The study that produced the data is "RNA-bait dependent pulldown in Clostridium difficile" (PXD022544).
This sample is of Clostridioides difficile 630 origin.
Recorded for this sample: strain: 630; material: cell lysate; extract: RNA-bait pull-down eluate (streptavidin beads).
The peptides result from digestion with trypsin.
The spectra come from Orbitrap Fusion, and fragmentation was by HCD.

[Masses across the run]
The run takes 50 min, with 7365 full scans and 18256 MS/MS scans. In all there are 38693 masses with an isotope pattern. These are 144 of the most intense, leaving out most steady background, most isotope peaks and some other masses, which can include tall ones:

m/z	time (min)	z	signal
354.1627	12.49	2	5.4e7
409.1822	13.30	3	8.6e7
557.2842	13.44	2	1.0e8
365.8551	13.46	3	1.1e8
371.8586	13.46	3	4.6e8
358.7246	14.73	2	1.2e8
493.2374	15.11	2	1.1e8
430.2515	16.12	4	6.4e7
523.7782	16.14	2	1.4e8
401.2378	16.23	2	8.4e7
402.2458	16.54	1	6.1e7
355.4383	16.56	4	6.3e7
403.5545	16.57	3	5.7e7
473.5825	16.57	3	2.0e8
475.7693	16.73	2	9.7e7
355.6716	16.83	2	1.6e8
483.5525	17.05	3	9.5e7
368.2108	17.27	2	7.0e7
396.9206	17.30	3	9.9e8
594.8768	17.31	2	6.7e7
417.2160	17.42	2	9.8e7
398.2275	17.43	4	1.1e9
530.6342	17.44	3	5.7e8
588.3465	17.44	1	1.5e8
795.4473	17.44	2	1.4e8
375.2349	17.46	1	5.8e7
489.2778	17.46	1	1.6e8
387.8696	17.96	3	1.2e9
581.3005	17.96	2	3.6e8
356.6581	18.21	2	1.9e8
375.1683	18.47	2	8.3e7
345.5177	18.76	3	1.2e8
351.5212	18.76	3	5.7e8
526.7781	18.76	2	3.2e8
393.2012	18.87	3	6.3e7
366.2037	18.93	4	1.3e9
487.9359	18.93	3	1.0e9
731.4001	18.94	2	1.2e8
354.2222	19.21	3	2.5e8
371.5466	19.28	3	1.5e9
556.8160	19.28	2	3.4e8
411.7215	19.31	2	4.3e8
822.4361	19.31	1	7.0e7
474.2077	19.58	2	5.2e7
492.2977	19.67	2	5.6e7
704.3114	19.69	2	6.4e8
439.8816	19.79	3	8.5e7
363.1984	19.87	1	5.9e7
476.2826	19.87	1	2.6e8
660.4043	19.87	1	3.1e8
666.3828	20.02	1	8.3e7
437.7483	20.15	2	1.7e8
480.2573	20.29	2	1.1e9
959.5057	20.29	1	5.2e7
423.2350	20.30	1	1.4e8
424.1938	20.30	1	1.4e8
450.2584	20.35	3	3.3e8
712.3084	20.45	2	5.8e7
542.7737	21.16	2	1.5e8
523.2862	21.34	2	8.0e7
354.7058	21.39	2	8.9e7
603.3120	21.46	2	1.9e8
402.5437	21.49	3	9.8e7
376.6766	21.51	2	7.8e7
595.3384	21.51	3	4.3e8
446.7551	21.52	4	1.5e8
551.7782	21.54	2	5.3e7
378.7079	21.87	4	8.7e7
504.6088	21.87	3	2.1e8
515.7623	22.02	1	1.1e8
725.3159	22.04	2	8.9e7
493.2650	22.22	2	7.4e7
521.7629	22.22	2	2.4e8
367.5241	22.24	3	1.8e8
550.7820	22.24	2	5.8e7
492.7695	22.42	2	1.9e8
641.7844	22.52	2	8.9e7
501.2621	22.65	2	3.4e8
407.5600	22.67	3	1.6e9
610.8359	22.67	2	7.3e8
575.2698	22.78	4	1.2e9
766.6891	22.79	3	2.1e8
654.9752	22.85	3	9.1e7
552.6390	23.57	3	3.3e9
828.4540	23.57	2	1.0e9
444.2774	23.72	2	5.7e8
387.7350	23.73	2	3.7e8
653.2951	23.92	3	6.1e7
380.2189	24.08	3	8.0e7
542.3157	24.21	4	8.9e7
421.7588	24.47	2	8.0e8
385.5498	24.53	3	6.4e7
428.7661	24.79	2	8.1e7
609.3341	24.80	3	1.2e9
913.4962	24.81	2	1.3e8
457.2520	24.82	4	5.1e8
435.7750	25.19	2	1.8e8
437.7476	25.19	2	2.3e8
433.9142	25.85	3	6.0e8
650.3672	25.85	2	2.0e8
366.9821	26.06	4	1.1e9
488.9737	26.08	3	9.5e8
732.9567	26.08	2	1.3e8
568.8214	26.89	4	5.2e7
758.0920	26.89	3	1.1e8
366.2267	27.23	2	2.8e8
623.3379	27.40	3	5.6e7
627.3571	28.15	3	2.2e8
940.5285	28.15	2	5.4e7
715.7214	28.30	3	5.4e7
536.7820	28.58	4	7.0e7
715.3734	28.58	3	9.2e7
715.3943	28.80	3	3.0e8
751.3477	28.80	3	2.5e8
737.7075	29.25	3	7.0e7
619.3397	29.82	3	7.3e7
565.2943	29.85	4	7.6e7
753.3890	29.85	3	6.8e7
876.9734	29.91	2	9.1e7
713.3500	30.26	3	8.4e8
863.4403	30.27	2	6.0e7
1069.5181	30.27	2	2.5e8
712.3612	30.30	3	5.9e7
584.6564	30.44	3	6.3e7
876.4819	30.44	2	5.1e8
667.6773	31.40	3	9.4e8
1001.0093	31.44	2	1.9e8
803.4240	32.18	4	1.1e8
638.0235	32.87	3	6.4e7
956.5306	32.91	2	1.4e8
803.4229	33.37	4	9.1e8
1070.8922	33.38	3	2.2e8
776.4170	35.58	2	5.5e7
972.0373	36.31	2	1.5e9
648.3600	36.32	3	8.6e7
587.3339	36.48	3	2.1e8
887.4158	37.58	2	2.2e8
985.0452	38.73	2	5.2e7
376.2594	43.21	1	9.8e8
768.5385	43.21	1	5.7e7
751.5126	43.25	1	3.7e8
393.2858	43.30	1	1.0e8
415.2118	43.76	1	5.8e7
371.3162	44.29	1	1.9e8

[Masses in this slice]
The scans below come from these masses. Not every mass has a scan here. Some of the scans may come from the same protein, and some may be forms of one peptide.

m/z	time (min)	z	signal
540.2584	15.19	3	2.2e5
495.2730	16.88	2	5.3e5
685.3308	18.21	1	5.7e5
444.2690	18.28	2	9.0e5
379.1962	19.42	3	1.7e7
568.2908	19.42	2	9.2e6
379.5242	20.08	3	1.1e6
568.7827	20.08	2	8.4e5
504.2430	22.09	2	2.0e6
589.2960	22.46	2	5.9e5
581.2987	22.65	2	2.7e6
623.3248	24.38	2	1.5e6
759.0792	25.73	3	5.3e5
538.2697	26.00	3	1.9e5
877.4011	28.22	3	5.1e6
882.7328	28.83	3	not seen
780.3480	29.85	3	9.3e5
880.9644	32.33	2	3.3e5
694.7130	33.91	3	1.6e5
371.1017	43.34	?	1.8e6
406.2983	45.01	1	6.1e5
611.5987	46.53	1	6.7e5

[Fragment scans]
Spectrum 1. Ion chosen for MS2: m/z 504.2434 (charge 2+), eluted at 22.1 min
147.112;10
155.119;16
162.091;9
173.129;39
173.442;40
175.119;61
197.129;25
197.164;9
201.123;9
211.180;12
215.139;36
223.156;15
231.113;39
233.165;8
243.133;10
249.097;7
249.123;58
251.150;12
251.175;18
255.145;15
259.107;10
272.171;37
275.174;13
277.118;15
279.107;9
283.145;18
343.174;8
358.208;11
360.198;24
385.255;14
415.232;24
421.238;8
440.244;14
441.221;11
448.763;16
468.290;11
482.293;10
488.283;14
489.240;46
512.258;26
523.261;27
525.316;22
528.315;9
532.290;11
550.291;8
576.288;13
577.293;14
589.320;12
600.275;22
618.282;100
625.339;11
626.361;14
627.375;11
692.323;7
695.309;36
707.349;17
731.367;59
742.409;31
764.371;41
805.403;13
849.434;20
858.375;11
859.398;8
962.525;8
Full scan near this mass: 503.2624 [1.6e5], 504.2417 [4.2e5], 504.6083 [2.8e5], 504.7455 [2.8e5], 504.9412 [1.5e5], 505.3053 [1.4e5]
Matched peaks:
- y1 +R, 175.119
- y3 +NA, 360.198
- y4 +E, 489.240
- y5 +E, 618.282
- y6 +I, 731.367
- b2 +EF, 277.118
- y3-NH3, 343.174
- y5-H2O, 600.275
- b2-H2O, 259.107
- a2, 249.123
Assignment: EFIEENAR - firm, 99%
From: DNA gyrase subunit B (gyrB, Q18C89)
Probably co-isolated: EGLLHISHIAHER (3+, m/z 504.61): y3 441.221, y4 512.258, y5 625.339, y7 849.434

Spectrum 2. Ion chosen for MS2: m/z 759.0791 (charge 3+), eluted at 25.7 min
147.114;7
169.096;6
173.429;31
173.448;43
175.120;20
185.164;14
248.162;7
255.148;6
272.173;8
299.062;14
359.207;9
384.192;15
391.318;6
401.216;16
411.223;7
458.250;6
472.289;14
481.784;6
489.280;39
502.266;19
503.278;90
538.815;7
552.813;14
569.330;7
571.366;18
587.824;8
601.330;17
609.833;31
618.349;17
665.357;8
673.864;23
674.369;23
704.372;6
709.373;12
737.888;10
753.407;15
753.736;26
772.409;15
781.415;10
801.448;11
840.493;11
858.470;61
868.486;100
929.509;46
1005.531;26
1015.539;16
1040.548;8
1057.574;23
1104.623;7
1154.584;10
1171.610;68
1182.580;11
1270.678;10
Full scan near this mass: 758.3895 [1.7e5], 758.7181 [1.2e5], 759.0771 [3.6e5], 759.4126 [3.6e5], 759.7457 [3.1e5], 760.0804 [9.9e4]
Matched peaks:
- y1 +R, 175.120
- y3 +PE, 401.216
- y4 +T, 502.266
- y5 +V, 601.330
- y7 +SL, 801.448
- y8 +G, 858.470
- y9 +A, 929.509
- y10 +Q, 1057.574
- y11 +N, 1171.610
- y12 +V, 1270.678
- y13 2+ +H, 704.372
- b8, 868.486
- b9 +H, 1005.531
- b9 2+, 503.278
- b10 +V, 1104.623
- b10 2+, 552.813
- b11 2+ +N, 609.833
- b12 2+ +Q, 673.864
- b13 2+ +A, 709.373
- b14 2+ +G, 737.888
- b15 2+ +S, 781.415
- y3-NH3, 384.192
- y10-NH3, 1040.548
- y11-NH3, 1154.584
- b12-NH3 2+, 665.357
- b15-H2O 2+, 772.409
- a8, 840.493
- parent-NH3 3+, 753.407
- b12 2+ isotope, 674.369
- parent-NH3 3+ isotope, 753.736
Assignment: ALREVLGEHVNQAGSLVTPER - firm, 99%
From: Alanine--tRNA ligase (alaS, Q18BE7)

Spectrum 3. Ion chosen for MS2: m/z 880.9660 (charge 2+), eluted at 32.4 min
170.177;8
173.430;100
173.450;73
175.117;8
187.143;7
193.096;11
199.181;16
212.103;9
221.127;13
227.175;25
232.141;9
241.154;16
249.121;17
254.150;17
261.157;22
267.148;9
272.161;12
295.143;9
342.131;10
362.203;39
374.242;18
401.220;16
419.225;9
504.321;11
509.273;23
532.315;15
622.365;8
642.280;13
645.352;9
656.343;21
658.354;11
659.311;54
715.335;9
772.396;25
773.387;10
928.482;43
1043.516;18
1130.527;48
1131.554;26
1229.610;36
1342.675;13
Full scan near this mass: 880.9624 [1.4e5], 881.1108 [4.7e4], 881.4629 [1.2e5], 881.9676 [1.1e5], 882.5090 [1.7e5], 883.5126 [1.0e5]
Matched peaks:
- y1 +R, 175.117
- y2 +G, 232.141
- y6, 659.311
- y7 +L, 772.396
- y9 +GV, 928.482
- y10 +D, 1043.516
- y11 +S, 1130.527
- y12 +V, 1229.610
- y13 +L, 1342.675
- b3 +AVT, 272.161
- b4 +F, 419.225
- b5 +L, 532.315
- y6-NH3, 642.280
- b3-H2O, 254.150
- b4-H2O, 401.220
- a5, 504.321
Assignment: AVTFLVSDGVLPSNEGR - firm, 99%
From: Alanine--tRNA ligase (alaS, Q18BE7)

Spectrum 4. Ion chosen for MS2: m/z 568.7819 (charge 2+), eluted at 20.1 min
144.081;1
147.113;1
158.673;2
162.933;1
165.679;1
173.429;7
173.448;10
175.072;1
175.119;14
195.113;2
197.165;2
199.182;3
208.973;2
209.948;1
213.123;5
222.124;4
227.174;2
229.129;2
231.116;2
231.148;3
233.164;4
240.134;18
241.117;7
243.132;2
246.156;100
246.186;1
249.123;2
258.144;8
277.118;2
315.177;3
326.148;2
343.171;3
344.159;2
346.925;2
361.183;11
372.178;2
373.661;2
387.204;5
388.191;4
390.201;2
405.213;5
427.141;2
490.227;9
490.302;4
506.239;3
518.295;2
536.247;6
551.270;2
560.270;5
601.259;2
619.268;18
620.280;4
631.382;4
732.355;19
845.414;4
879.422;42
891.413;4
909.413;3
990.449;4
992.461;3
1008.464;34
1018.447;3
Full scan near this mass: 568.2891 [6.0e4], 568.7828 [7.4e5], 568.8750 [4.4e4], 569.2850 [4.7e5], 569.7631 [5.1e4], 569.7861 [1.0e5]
Matched peaks:
- y1 +R, 175.119
- y2 +A, 246.156
- y3 +N(deam), 361.183
- y4 +E, 490.227
- y5 +E, 619.268
- y6 +I, 732.355
- y7 +F, 879.422
- y8 +E, 1008.464
- b2 +KE, 258.144
- b3 +F, 405.213
- b4 +I, 518.295
- b7 +EEN(deam), 891.413
- y2-NH3, 229.129
- y3-H2O, 343.171
- y3-NH3, 344.159
- y5-H2O, 601.259
- y8-H2O, 990.449
- b2-H2O, 240.134
- b2-NH3, 241.117
- b3-H2O, 387.204
- b3-NH3, 388.191
- a4, 490.302
- parent-NH3 2+, 560.270
- int IE, 243.132
- int EF-CO, 249.123
- int EF, 277.118
- int IEE, 372.178
- int EFI, 390.201
Assignment: KEFIEEN(deam)AR - firm, 99%
From: DNA gyrase subunit B (gyrB, Q18C89)

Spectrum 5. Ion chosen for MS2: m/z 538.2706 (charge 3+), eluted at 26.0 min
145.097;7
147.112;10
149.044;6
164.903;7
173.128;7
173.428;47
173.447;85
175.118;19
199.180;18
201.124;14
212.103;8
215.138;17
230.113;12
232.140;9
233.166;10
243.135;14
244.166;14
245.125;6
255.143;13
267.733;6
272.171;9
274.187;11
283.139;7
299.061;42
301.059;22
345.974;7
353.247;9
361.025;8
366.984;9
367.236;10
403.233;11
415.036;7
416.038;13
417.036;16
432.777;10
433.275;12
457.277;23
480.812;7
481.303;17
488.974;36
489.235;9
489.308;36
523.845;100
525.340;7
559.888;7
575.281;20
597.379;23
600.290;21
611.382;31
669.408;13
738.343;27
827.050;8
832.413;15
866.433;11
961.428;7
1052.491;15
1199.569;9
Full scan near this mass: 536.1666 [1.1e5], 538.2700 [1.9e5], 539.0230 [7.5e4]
Matched peaks:
- y1 +R, 175.118
- y2 +V, 274.187
- y3 +E, 403.233
- y5 +GD, 575.281
- y6 +Y, 738.343
- y7 +K, 866.433
- y9 +GE, 1052.491
- y10 +F, 1199.569
- y10 2+, 600.290
- b3 +GAT, 230.113
- y8-H2O 2+, 489.235
- b3-H2O, 212.103
- b4-H2O, 283.139
Assignment: GATALFGEKYGDEVR - firm, 99%
From: Alanine--tRNA ligase (alaS, Q18BE7)

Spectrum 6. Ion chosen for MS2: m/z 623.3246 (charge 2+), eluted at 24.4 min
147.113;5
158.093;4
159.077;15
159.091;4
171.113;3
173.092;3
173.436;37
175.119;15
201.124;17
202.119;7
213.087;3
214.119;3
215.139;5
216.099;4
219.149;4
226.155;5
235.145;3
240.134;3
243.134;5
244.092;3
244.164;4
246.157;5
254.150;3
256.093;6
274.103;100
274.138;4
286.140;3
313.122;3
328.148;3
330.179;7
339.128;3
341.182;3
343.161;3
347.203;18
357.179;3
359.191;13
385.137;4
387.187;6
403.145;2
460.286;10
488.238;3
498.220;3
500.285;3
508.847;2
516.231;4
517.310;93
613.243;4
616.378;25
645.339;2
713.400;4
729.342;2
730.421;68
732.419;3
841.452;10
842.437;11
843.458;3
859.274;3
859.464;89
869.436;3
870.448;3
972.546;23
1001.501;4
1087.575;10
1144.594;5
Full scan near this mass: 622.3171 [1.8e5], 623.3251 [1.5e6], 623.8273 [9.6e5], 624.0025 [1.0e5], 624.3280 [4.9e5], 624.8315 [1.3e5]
Matched peaks:
- y1 +R, 175.119
- y2 +A, 246.157
- y3 +T, 347.203
- y4 +I, 460.286
- y5 +G, 517.310
- y6 +V, 616.378
- y7 +N, 730.421
- y8 +E, 859.464
- y9 +I, 972.546
- y10 +D, 1087.575
- y11 +G, 1144.594
- b2 +TG, 159.077
- b3 +D, 274.103
- b4 +I, 387.187
- b5 +E, 516.231
- b7 +NV, 729.342
- y1-NH3, 158.093
- y3-NH3, 330.179
- y5-NH3, 500.285
- y7-NH3, 713.400
- y8-H2O, 841.452
- y8-NH3, 842.437
- b3-H2O, 256.093
- b5-H2O, 498.220
- b6-NH3, 613.243
- a4, 359.191
- a5, 488.238
- int GI, 171.113
- int TA, 173.092
- int NV, 214.119
- int IT, 215.139
- int EN-CO, 216.099
- int IE, 243.134
- int EN, 244.092
- int GDI, 286.140
- int ENV, 343.161
- int IEN, 357.179
Assignment: TGDIENVGITAR - firm, 99%
From: Alanine--tRNA ligase (alaS, Q18BE7)

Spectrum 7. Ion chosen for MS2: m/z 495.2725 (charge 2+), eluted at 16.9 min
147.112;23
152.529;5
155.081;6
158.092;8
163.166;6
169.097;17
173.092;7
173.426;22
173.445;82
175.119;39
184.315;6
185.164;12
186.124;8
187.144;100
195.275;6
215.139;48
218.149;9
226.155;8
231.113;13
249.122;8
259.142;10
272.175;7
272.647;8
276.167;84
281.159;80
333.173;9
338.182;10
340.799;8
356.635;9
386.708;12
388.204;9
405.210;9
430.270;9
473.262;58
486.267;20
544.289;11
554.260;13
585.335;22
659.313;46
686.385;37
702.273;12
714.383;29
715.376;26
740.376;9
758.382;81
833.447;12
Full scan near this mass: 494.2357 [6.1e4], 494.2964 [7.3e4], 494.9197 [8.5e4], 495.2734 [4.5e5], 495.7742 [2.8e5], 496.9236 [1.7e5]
Matched peaks:
- y1 +R, 175.119
- y2 +T, 276.167
- y3 +E, 405.210
- y4 2+ +R, 281.159
- y6 2+ +VD, 388.204
- b2 +TL, 215.139
- b5 +VDR, 585.335
- b6 +E, 714.383
- y1-NH3, 158.092
- y2-NH3, 259.142
- y4-NH3, 544.289
- y4-NH3 2+, 272.647
- y5-NH3, 659.313
- y6-NH3, 758.382
- a2, 187.144
- a6, 686.385
- parent-H2O 2+, 486.267
Assignment: TLVDRETR - good, 95%
From: Alanine--tRNA ligase (alaS, Q18BE7)

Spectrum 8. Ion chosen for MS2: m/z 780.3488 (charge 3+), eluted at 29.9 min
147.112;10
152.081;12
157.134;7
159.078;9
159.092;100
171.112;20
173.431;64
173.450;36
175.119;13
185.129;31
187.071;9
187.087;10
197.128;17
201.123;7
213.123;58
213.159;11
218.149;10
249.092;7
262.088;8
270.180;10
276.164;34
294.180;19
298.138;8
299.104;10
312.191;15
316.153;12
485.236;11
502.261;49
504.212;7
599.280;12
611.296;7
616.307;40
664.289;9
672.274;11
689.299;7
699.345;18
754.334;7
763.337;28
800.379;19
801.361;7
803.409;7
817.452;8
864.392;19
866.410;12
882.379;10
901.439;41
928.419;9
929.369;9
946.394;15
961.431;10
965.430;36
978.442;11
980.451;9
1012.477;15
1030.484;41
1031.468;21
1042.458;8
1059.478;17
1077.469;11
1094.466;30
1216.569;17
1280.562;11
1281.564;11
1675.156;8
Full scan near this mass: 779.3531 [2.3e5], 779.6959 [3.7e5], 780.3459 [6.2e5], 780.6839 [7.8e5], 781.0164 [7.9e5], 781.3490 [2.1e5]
Matched peaks:
- y1 +R, 175.119
- y2 +T, 276.164
- y4 +PE, 502.261
- y5 +N, 616.307
- y6 +M(ox), 763.337
- y7 +T, 864.392
- y8 +T, 965.430
- y9 +E, 1094.466
- y10 +W, 1280.562
- b2 +GL, 171.112
- b5 +GEM(ox), 504.212
- b7 +NA, 689.299
- b9 +EQ, 946.394
- b10 +L, 1059.478
- y4-NH3, 485.236
- y5-NH3, 599.280
- y6-CH4SO, 699.345
- y8-CH4SO, 901.439
- y9-CH4SO, 1030.484
- y9-NH3, 1077.469
- b7-NH3, 672.274
- b8-CH4SO, 754.334
- b9-NH3, 929.369
- b10-NH3, 1042.458
- int GE-CO, 159.078
- int GE, 187.071
- int TM(ox), 249.092
- int M(ox)N, 262.088
- immonium W, 159.092
- y10 isotope, 1281.564
Assignment: GLGEM(ox)NAEQLWETTM(ox)NPETR - firm, 99%
From: DNA gyrase subunit B (gyrB, Q18C89)

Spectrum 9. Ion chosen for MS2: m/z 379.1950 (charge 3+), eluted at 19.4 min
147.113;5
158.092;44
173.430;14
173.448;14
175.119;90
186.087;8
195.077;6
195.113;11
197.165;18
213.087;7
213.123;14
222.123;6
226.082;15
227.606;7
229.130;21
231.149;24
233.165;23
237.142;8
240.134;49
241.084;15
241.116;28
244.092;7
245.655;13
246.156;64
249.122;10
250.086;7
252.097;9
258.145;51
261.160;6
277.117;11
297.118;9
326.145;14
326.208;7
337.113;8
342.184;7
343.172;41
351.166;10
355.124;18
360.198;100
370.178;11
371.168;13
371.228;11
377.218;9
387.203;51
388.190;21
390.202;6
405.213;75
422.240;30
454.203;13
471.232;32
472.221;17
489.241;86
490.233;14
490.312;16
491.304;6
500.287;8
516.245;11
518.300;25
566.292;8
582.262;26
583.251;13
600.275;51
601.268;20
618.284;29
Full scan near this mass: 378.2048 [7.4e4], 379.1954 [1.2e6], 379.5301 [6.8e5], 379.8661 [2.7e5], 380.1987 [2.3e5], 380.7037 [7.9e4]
Relative to scan 4, the neutral mass is about 0.99 Da lighter. Recurring here: scan 4's b2, b3, b4, y1 and y2. Moved by the same mass: scan 4's y3 to 360.198, y4 to 489.241, y5 to 618.284.
Matched peaks:
- y1 +R, 175.119
- y2 +A, 246.156
- y3 +N, 360.198
- y4 +E, 489.241
- y5 +E, 618.284
- b2 +KE, 258.145
- b3 +F, 405.213
- b4 +I, 518.300
- y1-NH3, 158.092
- y2-NH3, 229.130
- y3-NH3, 343.172
- y4-H2O, 471.232
- y5-H2O, 600.275
- b2-H2O, 240.134
- b2-NH3, 241.116
- b3-H2O, 387.203
- b3-NH3, 388.190
- b4-H2O, 500.287
- a3, 377.218
- int NA, 186.087
- int EN-H2O, 226.082
- int FI-CO, 233.165
- int EN, 244.092
- int EF-CO, 249.122
- int FI, 261.160
- int EF, 277.117
- int EFI, 390.202
Assignment: KEFIEENAR - firm, 99%
From: DNA gyrase subunit B (gyrB, Q18C89)

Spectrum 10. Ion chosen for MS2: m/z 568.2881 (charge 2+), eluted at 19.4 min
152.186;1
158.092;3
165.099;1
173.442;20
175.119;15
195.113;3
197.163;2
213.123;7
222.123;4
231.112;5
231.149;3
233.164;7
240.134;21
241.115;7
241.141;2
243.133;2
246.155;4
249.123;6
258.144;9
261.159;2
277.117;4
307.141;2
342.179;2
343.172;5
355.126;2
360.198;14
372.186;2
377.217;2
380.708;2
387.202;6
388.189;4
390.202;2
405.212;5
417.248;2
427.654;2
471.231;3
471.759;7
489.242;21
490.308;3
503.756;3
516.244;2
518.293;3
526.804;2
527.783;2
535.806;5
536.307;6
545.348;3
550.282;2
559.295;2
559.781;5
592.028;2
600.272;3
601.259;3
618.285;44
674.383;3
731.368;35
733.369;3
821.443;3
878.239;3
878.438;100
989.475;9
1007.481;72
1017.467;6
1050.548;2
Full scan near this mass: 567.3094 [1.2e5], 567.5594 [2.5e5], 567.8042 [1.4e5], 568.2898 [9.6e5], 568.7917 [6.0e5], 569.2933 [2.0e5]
The same neutral mass as scan 9, in a different charge state and at about the same time. Recurring here: that scan's b2, b3, b4, y1, y2, y3, y4 and y5.
Matched peaks:
- y1 +R, 175.119
- y2 +A, 246.155
- y3 +N, 360.198
- y4 +E, 489.242
- y5 +E, 618.285
- y6 +I, 731.368
- y7 +F, 878.438
- y8 +E, 1007.481
- b2 +KE, 258.144
- b3 +F, 405.212
- b4 +I, 518.293
- y1-NH3, 158.092
- y3-NH3, 343.172
- y4-H2O, 471.231
- y5-H2O, 600.272
- y5-NH3, 601.259
- y8-H2O, 989.475
- b2-H2O, 240.134
- b2-NH3, 241.115
- b3-H2O, 387.202
- b3-NH3, 388.189
- a3, 377.217
- parent-NH3 2+, 559.781
- int FI-CO, 233.164
- int IE, 243.133
- int EF-CO, 249.123
- int FI, 261.159
- int EF, 277.117
- int EFI, 390.202
Assignment: KEFIEENAR - good, 90%
From: DNA gyrase subunit B (gyrB, Q18C89)

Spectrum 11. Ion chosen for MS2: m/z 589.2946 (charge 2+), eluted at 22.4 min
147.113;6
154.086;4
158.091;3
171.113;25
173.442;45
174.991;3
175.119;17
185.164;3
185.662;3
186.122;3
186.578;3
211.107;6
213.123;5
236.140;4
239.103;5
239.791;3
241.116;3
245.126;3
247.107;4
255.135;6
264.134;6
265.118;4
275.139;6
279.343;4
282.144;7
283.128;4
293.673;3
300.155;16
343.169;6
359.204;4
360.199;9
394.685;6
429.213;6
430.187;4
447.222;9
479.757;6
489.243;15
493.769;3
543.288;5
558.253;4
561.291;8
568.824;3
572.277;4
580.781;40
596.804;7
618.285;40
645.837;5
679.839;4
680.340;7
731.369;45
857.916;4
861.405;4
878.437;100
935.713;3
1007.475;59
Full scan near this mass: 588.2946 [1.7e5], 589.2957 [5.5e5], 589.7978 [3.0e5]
Relative to scan 9, the neutral mass is about 42.01 Da heavier. Shared peaks include that scan's y1, y3, y4 and y5. Shifted by that mass: that scan's b2 to 300.155, b3 to 447.222.
Matched peaks:
- y1 +R, 175.119
- y3 +NA, 360.199
- y4 +E, 489.243
- y4 2+, 245.126
- y5 +E, 618.285
- y6 +I, 731.369
- y7 +F, 878.437
- y8 +E, 1007.475
- b1 +(ac)-K, 171.113
- b2 +E, 300.155
- b3 +F, 447.222
- y1-NH3, 158.091
- y3-NH3, 343.169
- y7-NH3, 861.405
- b2-H2O, 282.144
- b2-NH3, 283.128
- b3-H2O, 429.213
- b4-NH3, 543.288
- parent-NH3 2+, 580.781
Assignment: (ac)-KEFIEENAR - good, 90%
From: DNA gyrase subunit B (gyrB, Q18C89)

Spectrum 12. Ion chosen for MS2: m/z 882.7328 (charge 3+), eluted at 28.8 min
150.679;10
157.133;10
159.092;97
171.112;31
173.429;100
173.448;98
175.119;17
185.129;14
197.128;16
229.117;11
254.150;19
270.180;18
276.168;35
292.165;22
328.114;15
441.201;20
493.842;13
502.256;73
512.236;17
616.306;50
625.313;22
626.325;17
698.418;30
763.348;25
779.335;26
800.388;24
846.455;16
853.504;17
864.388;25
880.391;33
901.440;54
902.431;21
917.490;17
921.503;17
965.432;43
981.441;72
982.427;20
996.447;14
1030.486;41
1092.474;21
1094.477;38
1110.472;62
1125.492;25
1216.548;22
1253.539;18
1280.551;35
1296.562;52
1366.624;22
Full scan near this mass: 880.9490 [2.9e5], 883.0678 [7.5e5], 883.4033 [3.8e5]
Relative to scan 8, the neutral mass is about 307.15 Da heavier. Recurring here: scan 8's y2, y4, y5, y6, y7, y8, y9 and y10. Moved by the same mass: that scan's b7 to 996.447 (b9 here), b9 to 1253.539 (b11 here), b10 to 1366.624 (b12 here).
Matched peaks:
- y1 +R, 175.119
- y2 +T, 276.168
- y4 +PE, 502.256
- y5 +N, 616.306
- y6 +M(ox), 763.348
- y7 +T, 864.388
- y8 +T, 965.432
- y9 +E, 1094.477
- y10 +W, 1280.551
- b2 +YK, 292.165
- b9, 996.447
- b10 +E, 1125.492
- b11 +Q, 1253.539
- b12 +L, 1366.624
- y7-CH4SO, 800.388
- y8-CH4SO, 901.440
- y9-CH4SO, 1030.486
- immonium W, 159.092
Assignment: YKGLGEM(diox)NAEQLWETTM(ox)NPETR - good, 85%
From: DNA gyrase subunit B (gyrB, Q18C89)

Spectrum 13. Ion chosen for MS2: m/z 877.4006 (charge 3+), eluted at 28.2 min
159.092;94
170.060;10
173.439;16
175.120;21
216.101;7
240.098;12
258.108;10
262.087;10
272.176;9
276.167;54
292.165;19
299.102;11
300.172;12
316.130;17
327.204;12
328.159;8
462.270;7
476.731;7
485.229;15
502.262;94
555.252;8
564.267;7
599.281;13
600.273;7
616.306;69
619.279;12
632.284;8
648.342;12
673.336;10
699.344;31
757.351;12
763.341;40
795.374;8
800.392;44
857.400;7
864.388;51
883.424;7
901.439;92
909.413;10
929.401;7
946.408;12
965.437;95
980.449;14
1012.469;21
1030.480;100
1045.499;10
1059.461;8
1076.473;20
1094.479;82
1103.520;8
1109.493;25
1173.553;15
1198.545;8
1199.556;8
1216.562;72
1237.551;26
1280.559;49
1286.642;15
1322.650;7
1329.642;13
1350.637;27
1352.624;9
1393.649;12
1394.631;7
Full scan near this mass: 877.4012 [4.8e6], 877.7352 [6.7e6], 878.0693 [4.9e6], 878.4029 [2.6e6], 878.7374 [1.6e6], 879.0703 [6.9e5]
Against scan 12, the neutral mass is about 16.00 Da lighter. Recurring here: that scan's y2, y4, y5, y6, y7, y8, y9 and y10. Shifted by that mass: scan 12's b9 to 980.449, b10 to 1109.493, b11 to 1237.551, b12 to 1350.637.
Matched peaks:
- y1 +R, 175.120
- y2 +T, 276.167
- y4 +PE, 502.262
- y5 +N, 616.306
- y6 +M(ox), 763.341
- y7 +T, 864.388
- y8 +T, 965.437
- y9 +E, 1094.479
- y10 +W, 1280.559
- y11 +L, 1393.649
- b2 +YK, 292.165
- b4 +GL, 462.270
- b6 +GE, 648.342
- b7 +M(ox), 795.374
- b8 +N, 909.413
- b9 +A, 980.449
- b10 +E, 1109.493
- b10 2+, 555.252
- b11 +Q, 1237.551
- b11 2+, 619.279
- b12 +L, 1350.637
- y5-NH3, 599.281
- y6-CH4SO, 699.344
- y7-CH4SO, 800.392
- y8-CH4SO, 901.439
- y9-CH4SO, 1030.480
- y9-H2O, 1076.473
- y10-CH4SO, 1216.562
- y11-CH4SO, 1329.642
- b10-CH4SO, 1045.499
- b11-CH4SO, 1173.553
- b12-CH4SO, 1286.642
- a12, 1322.650
- int EQ-H2O, 240.098
- int EQ, 258.108
- int M(ox)N, 262.087
- int LW-CO, 272.176
- int LW, 300.172
- int WE, 316.130
- immonium W, 159.092
Assignment: YKGLGEM(ox)NAEQLWETTM(ox)NPETR - firm, 99%
From: DNA gyrase subunit B (gyrB, Q18C89)

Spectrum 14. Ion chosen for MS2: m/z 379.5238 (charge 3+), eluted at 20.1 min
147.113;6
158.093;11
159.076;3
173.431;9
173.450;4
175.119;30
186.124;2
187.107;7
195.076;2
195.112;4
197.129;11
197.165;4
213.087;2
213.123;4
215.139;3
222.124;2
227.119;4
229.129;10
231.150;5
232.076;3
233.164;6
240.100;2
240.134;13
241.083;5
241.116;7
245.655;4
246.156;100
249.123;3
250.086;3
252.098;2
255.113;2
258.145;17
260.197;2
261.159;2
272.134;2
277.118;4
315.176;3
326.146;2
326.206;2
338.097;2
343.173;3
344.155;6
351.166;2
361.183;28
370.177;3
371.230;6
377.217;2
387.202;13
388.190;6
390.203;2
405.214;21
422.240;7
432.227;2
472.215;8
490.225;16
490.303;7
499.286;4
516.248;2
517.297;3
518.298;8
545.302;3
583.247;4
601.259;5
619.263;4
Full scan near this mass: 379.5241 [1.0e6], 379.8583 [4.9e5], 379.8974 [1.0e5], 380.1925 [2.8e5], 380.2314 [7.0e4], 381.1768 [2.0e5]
Same neutral mass as scan 4, in a different charge state and at about the same time. Shared peaks include that scan's b2, b3, b4, y1, y2, y3, y4 and y5.
Matched peaks:
- y1 +R, 175.119
- y2 +A, 246.156
- y3 +N(deam), 361.183
- y4 +E, 490.225
- y5 +E, 619.263
- b2 +KE, 258.145
- b3 +F, 405.214
- b4 +I, 518.298
- y1-NH3, 158.093
- y2-NH3, 229.129
- y3-H2O, 343.173
- y3-NH3, 344.155
- y4-H2O, 472.215
- y5-H2O, 601.259
- b2-H2O, 240.134
- b2-NH3, 241.116
- b3-H2O, 387.202
- b3-NH3, 388.190
- a3, 377.217
- a4, 490.303
- int FI-CO, 233.164
- int EF-CO, 249.123
- int FI, 261.159
- int EF, 277.118
- int EFI, 390.203
Assignment: KEFIEEN(deam)AR - firm, 99%
From: DNA gyrase subunit B (gyrB, Q18C89)

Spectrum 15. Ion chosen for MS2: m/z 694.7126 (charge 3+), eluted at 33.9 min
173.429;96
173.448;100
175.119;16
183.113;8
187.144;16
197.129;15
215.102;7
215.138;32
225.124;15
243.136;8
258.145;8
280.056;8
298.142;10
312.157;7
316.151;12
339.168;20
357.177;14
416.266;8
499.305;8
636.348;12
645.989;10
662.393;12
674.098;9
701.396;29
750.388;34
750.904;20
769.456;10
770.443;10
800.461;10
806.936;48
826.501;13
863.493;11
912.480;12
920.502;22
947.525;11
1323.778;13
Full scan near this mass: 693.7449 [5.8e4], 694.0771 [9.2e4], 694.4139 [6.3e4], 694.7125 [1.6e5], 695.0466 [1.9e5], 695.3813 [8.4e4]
Matched peaks:
- y1 +R, 175.119
- y3 +LQ, 416.266
- y6 +GVE, 701.396
- y11 2+, 636.348
- y13 2+ +LD, 750.388
- y14 2+ +L, 806.936
- y15 2+ +I, 863.493
- y16 2+ +N, 920.502
- b2 +EL, 243.136
- b3 +N, 357.177
- b2-H2O, 225.124
- b3-H2O, 339.168
- a2, 215.138
Assignment: ELNILLDEIGRN(deam)GVELQR - good, 85%
From: DNA gyrase subunit B (gyrB, Q18C89)

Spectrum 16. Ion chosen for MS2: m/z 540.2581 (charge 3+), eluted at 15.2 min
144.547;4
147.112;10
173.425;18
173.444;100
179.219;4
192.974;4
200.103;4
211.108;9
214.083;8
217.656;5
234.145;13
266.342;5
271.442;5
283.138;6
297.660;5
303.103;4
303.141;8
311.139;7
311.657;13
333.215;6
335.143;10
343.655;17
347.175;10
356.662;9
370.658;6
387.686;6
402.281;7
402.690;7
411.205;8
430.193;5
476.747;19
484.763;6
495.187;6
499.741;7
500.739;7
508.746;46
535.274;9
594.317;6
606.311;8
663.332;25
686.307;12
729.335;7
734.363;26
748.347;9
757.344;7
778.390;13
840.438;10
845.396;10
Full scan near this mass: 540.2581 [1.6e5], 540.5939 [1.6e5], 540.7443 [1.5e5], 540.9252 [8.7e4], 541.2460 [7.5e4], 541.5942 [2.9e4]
Matched peaks:
- y1 +K, 147.112
- y2 +S, 234.145
- y3 +V, 333.215
- y5 +SD, 535.274
- y6 +A, 606.311
- y7 +G, 663.332
- y8 +A, 734.363
- b7, 686.307
- b7 2+, 343.655
- b8 +A, 757.344
- y9-NH3, 845.396
- b7-NH3 2+, 335.143
- b8-NH3 2+, 370.658
- int AGA, 200.103
Assignment: GGGRPNM(ox)AQAGASDVSK - firm, 99%
From: Alanine--tRNA ligase (alaS, Q18BE7)

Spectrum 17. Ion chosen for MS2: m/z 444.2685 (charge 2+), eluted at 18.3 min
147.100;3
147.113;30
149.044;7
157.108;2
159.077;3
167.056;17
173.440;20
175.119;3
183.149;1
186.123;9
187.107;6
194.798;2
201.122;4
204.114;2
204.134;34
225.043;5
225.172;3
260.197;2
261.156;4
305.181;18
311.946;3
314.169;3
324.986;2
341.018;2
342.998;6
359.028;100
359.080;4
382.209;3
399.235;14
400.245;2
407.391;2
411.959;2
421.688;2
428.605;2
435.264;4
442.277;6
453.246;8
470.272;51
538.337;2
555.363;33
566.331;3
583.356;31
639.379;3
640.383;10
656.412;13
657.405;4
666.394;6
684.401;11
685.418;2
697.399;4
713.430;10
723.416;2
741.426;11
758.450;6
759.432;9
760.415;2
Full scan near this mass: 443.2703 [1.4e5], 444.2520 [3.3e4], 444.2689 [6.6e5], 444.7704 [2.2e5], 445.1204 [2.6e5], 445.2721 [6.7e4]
Matched peaks:
- y1 +K, 147.113
- y2 +G, 204.134
- y3 +T, 305.181
- b3 +RIE, 399.235
- b4 +A, 470.272
- b5 +I, 583.356
- b6 +T, 684.401
- b7 +G, 741.426
- y2-H2O, 186.123
- y2-NH3, 187.107
- y4-NH3 2+, 201.122
- b3-NH3, 382.209
- b4-NH3, 453.246
- b5-NH3, 566.331
- b6-H2O, 666.394
- b7-H2O, 723.416
- a4, 442.277
- a5, 555.363
- a6, 656.412
- a7, 713.430
- parent-H2O 2+, 435.264
- int TG, 159.077
- int IEA, 314.169
Assignment: RIEAITGK - firm, 99%
From: Alanine--tRNA ligase (alaS, Q18BE7)

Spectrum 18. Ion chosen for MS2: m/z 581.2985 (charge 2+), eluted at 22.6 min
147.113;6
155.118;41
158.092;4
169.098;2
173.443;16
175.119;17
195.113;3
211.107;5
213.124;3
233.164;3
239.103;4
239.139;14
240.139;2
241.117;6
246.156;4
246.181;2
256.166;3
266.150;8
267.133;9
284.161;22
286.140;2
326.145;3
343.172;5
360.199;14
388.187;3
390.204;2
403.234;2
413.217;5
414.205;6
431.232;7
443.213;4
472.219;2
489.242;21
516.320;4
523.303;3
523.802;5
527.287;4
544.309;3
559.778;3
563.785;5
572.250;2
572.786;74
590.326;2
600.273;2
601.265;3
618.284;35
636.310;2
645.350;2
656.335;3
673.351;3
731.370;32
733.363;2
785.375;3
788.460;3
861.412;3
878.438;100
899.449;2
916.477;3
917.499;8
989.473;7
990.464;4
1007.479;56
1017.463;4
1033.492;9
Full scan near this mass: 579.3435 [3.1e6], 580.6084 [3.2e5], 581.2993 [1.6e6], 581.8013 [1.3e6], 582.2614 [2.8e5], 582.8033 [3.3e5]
Compared with scan 9, this peptide measures about 26.02 Da heavier. Recurring here: scan 9's y1, y2, y3, y4 and y5. Shifted by that mass: that scan's b2 to 284.161, b3 to 431.232, b4 to 544.309.
Matched peaks:
- y1 +R, 175.119
- y2 +A, 246.156
- y3 +N, 360.199
- y4 +E, 489.242
- y5 +E, 618.284
- y6 +I, 731.370
- y7 +F, 878.438
- y8 +E, 1007.479
- b1 +(+26)-K, 155.118
- b2 +E, 284.161
- b3 +F, 431.232
- b4 +I, 544.309
- b5 +E, 673.351
- y1-NH3, 158.092
- y3-NH3, 343.172
- y4-NH3, 472.219
- y5-H2O, 600.273
- y7-NH3, 861.412
- y8-H2O, 989.473
- b2-H2O, 266.150
- b2-NH3, 267.133
- b3-H2O, 413.217
- b3-NH3, 414.205
- b4-NH3, 527.287
- b5-NH3, 656.335
- b6-NH3, 785.375
- a2, 256.166
- a3, 403.234
- a4, 516.320
- parent-NH3 2+, 572.786
- int EFI, 390.204
Assignment: (+26)-KEFIEENAR - good, 90%
From: DNA gyrase subunit B (gyrB, Q18C89)

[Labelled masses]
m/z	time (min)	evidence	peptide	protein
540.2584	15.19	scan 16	GGGRPNM(ox)AQAGASDVSK	alaS
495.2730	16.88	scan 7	TLVDRETR	alaS
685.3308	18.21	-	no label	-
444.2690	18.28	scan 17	RIEAITGK	alaS
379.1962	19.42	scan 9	KEFIEENAR	gyrB
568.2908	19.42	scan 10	KEFIEENAR	gyrB
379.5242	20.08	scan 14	KEFIEEN(deam)AR	gyrB
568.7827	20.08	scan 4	KEFIEEN(deam)AR	gyrB
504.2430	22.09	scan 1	EFIEENAR	gyrB
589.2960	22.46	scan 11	(ac)-KEFIEENAR	gyrB
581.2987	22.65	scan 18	(+26)-KEFIEENAR	gyrB
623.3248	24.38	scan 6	TGDIENVGITAR	alaS
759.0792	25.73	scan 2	ALREVLGEHVNQAGSLVTPER	alaS
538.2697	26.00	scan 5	GATALFGEKYGDEVR	alaS
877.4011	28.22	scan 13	YKGLGEM(ox)NAEQLWETTM(ox)NPETR	gyrB
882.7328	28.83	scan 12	YKGLGEM(diox)NAEQLWETTM(ox)NPETR	gyrB
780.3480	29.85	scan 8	GLGEM(ox)NAEQLWETTM(ox)NPETR	gyrB
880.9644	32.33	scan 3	AVTFLVSDGVLPSNEGR	alaS
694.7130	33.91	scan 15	ELNILLDEIGRN(deam)GVELQR	gyrB
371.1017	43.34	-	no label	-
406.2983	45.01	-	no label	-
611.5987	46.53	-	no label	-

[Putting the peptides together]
- Scans 1, 4, 8, 9, 10, 11, 12, 13, 14, 15 and 18: 5 peptides of DNA gyrase subunit B (gyrB, Q18C89). These scans cover residues 550-589 and 618-626 of its 633 residues.
- Scans 2, 3, 5, 6, 7, 16 and 17: 7 peptides of Alanine--tRNA ligase (alaS, Q18BE7). These scans cover residues 72-83, 282-298, 552-559, 575-595, 642-656, 696-703 and 846-862 of its 879 residues.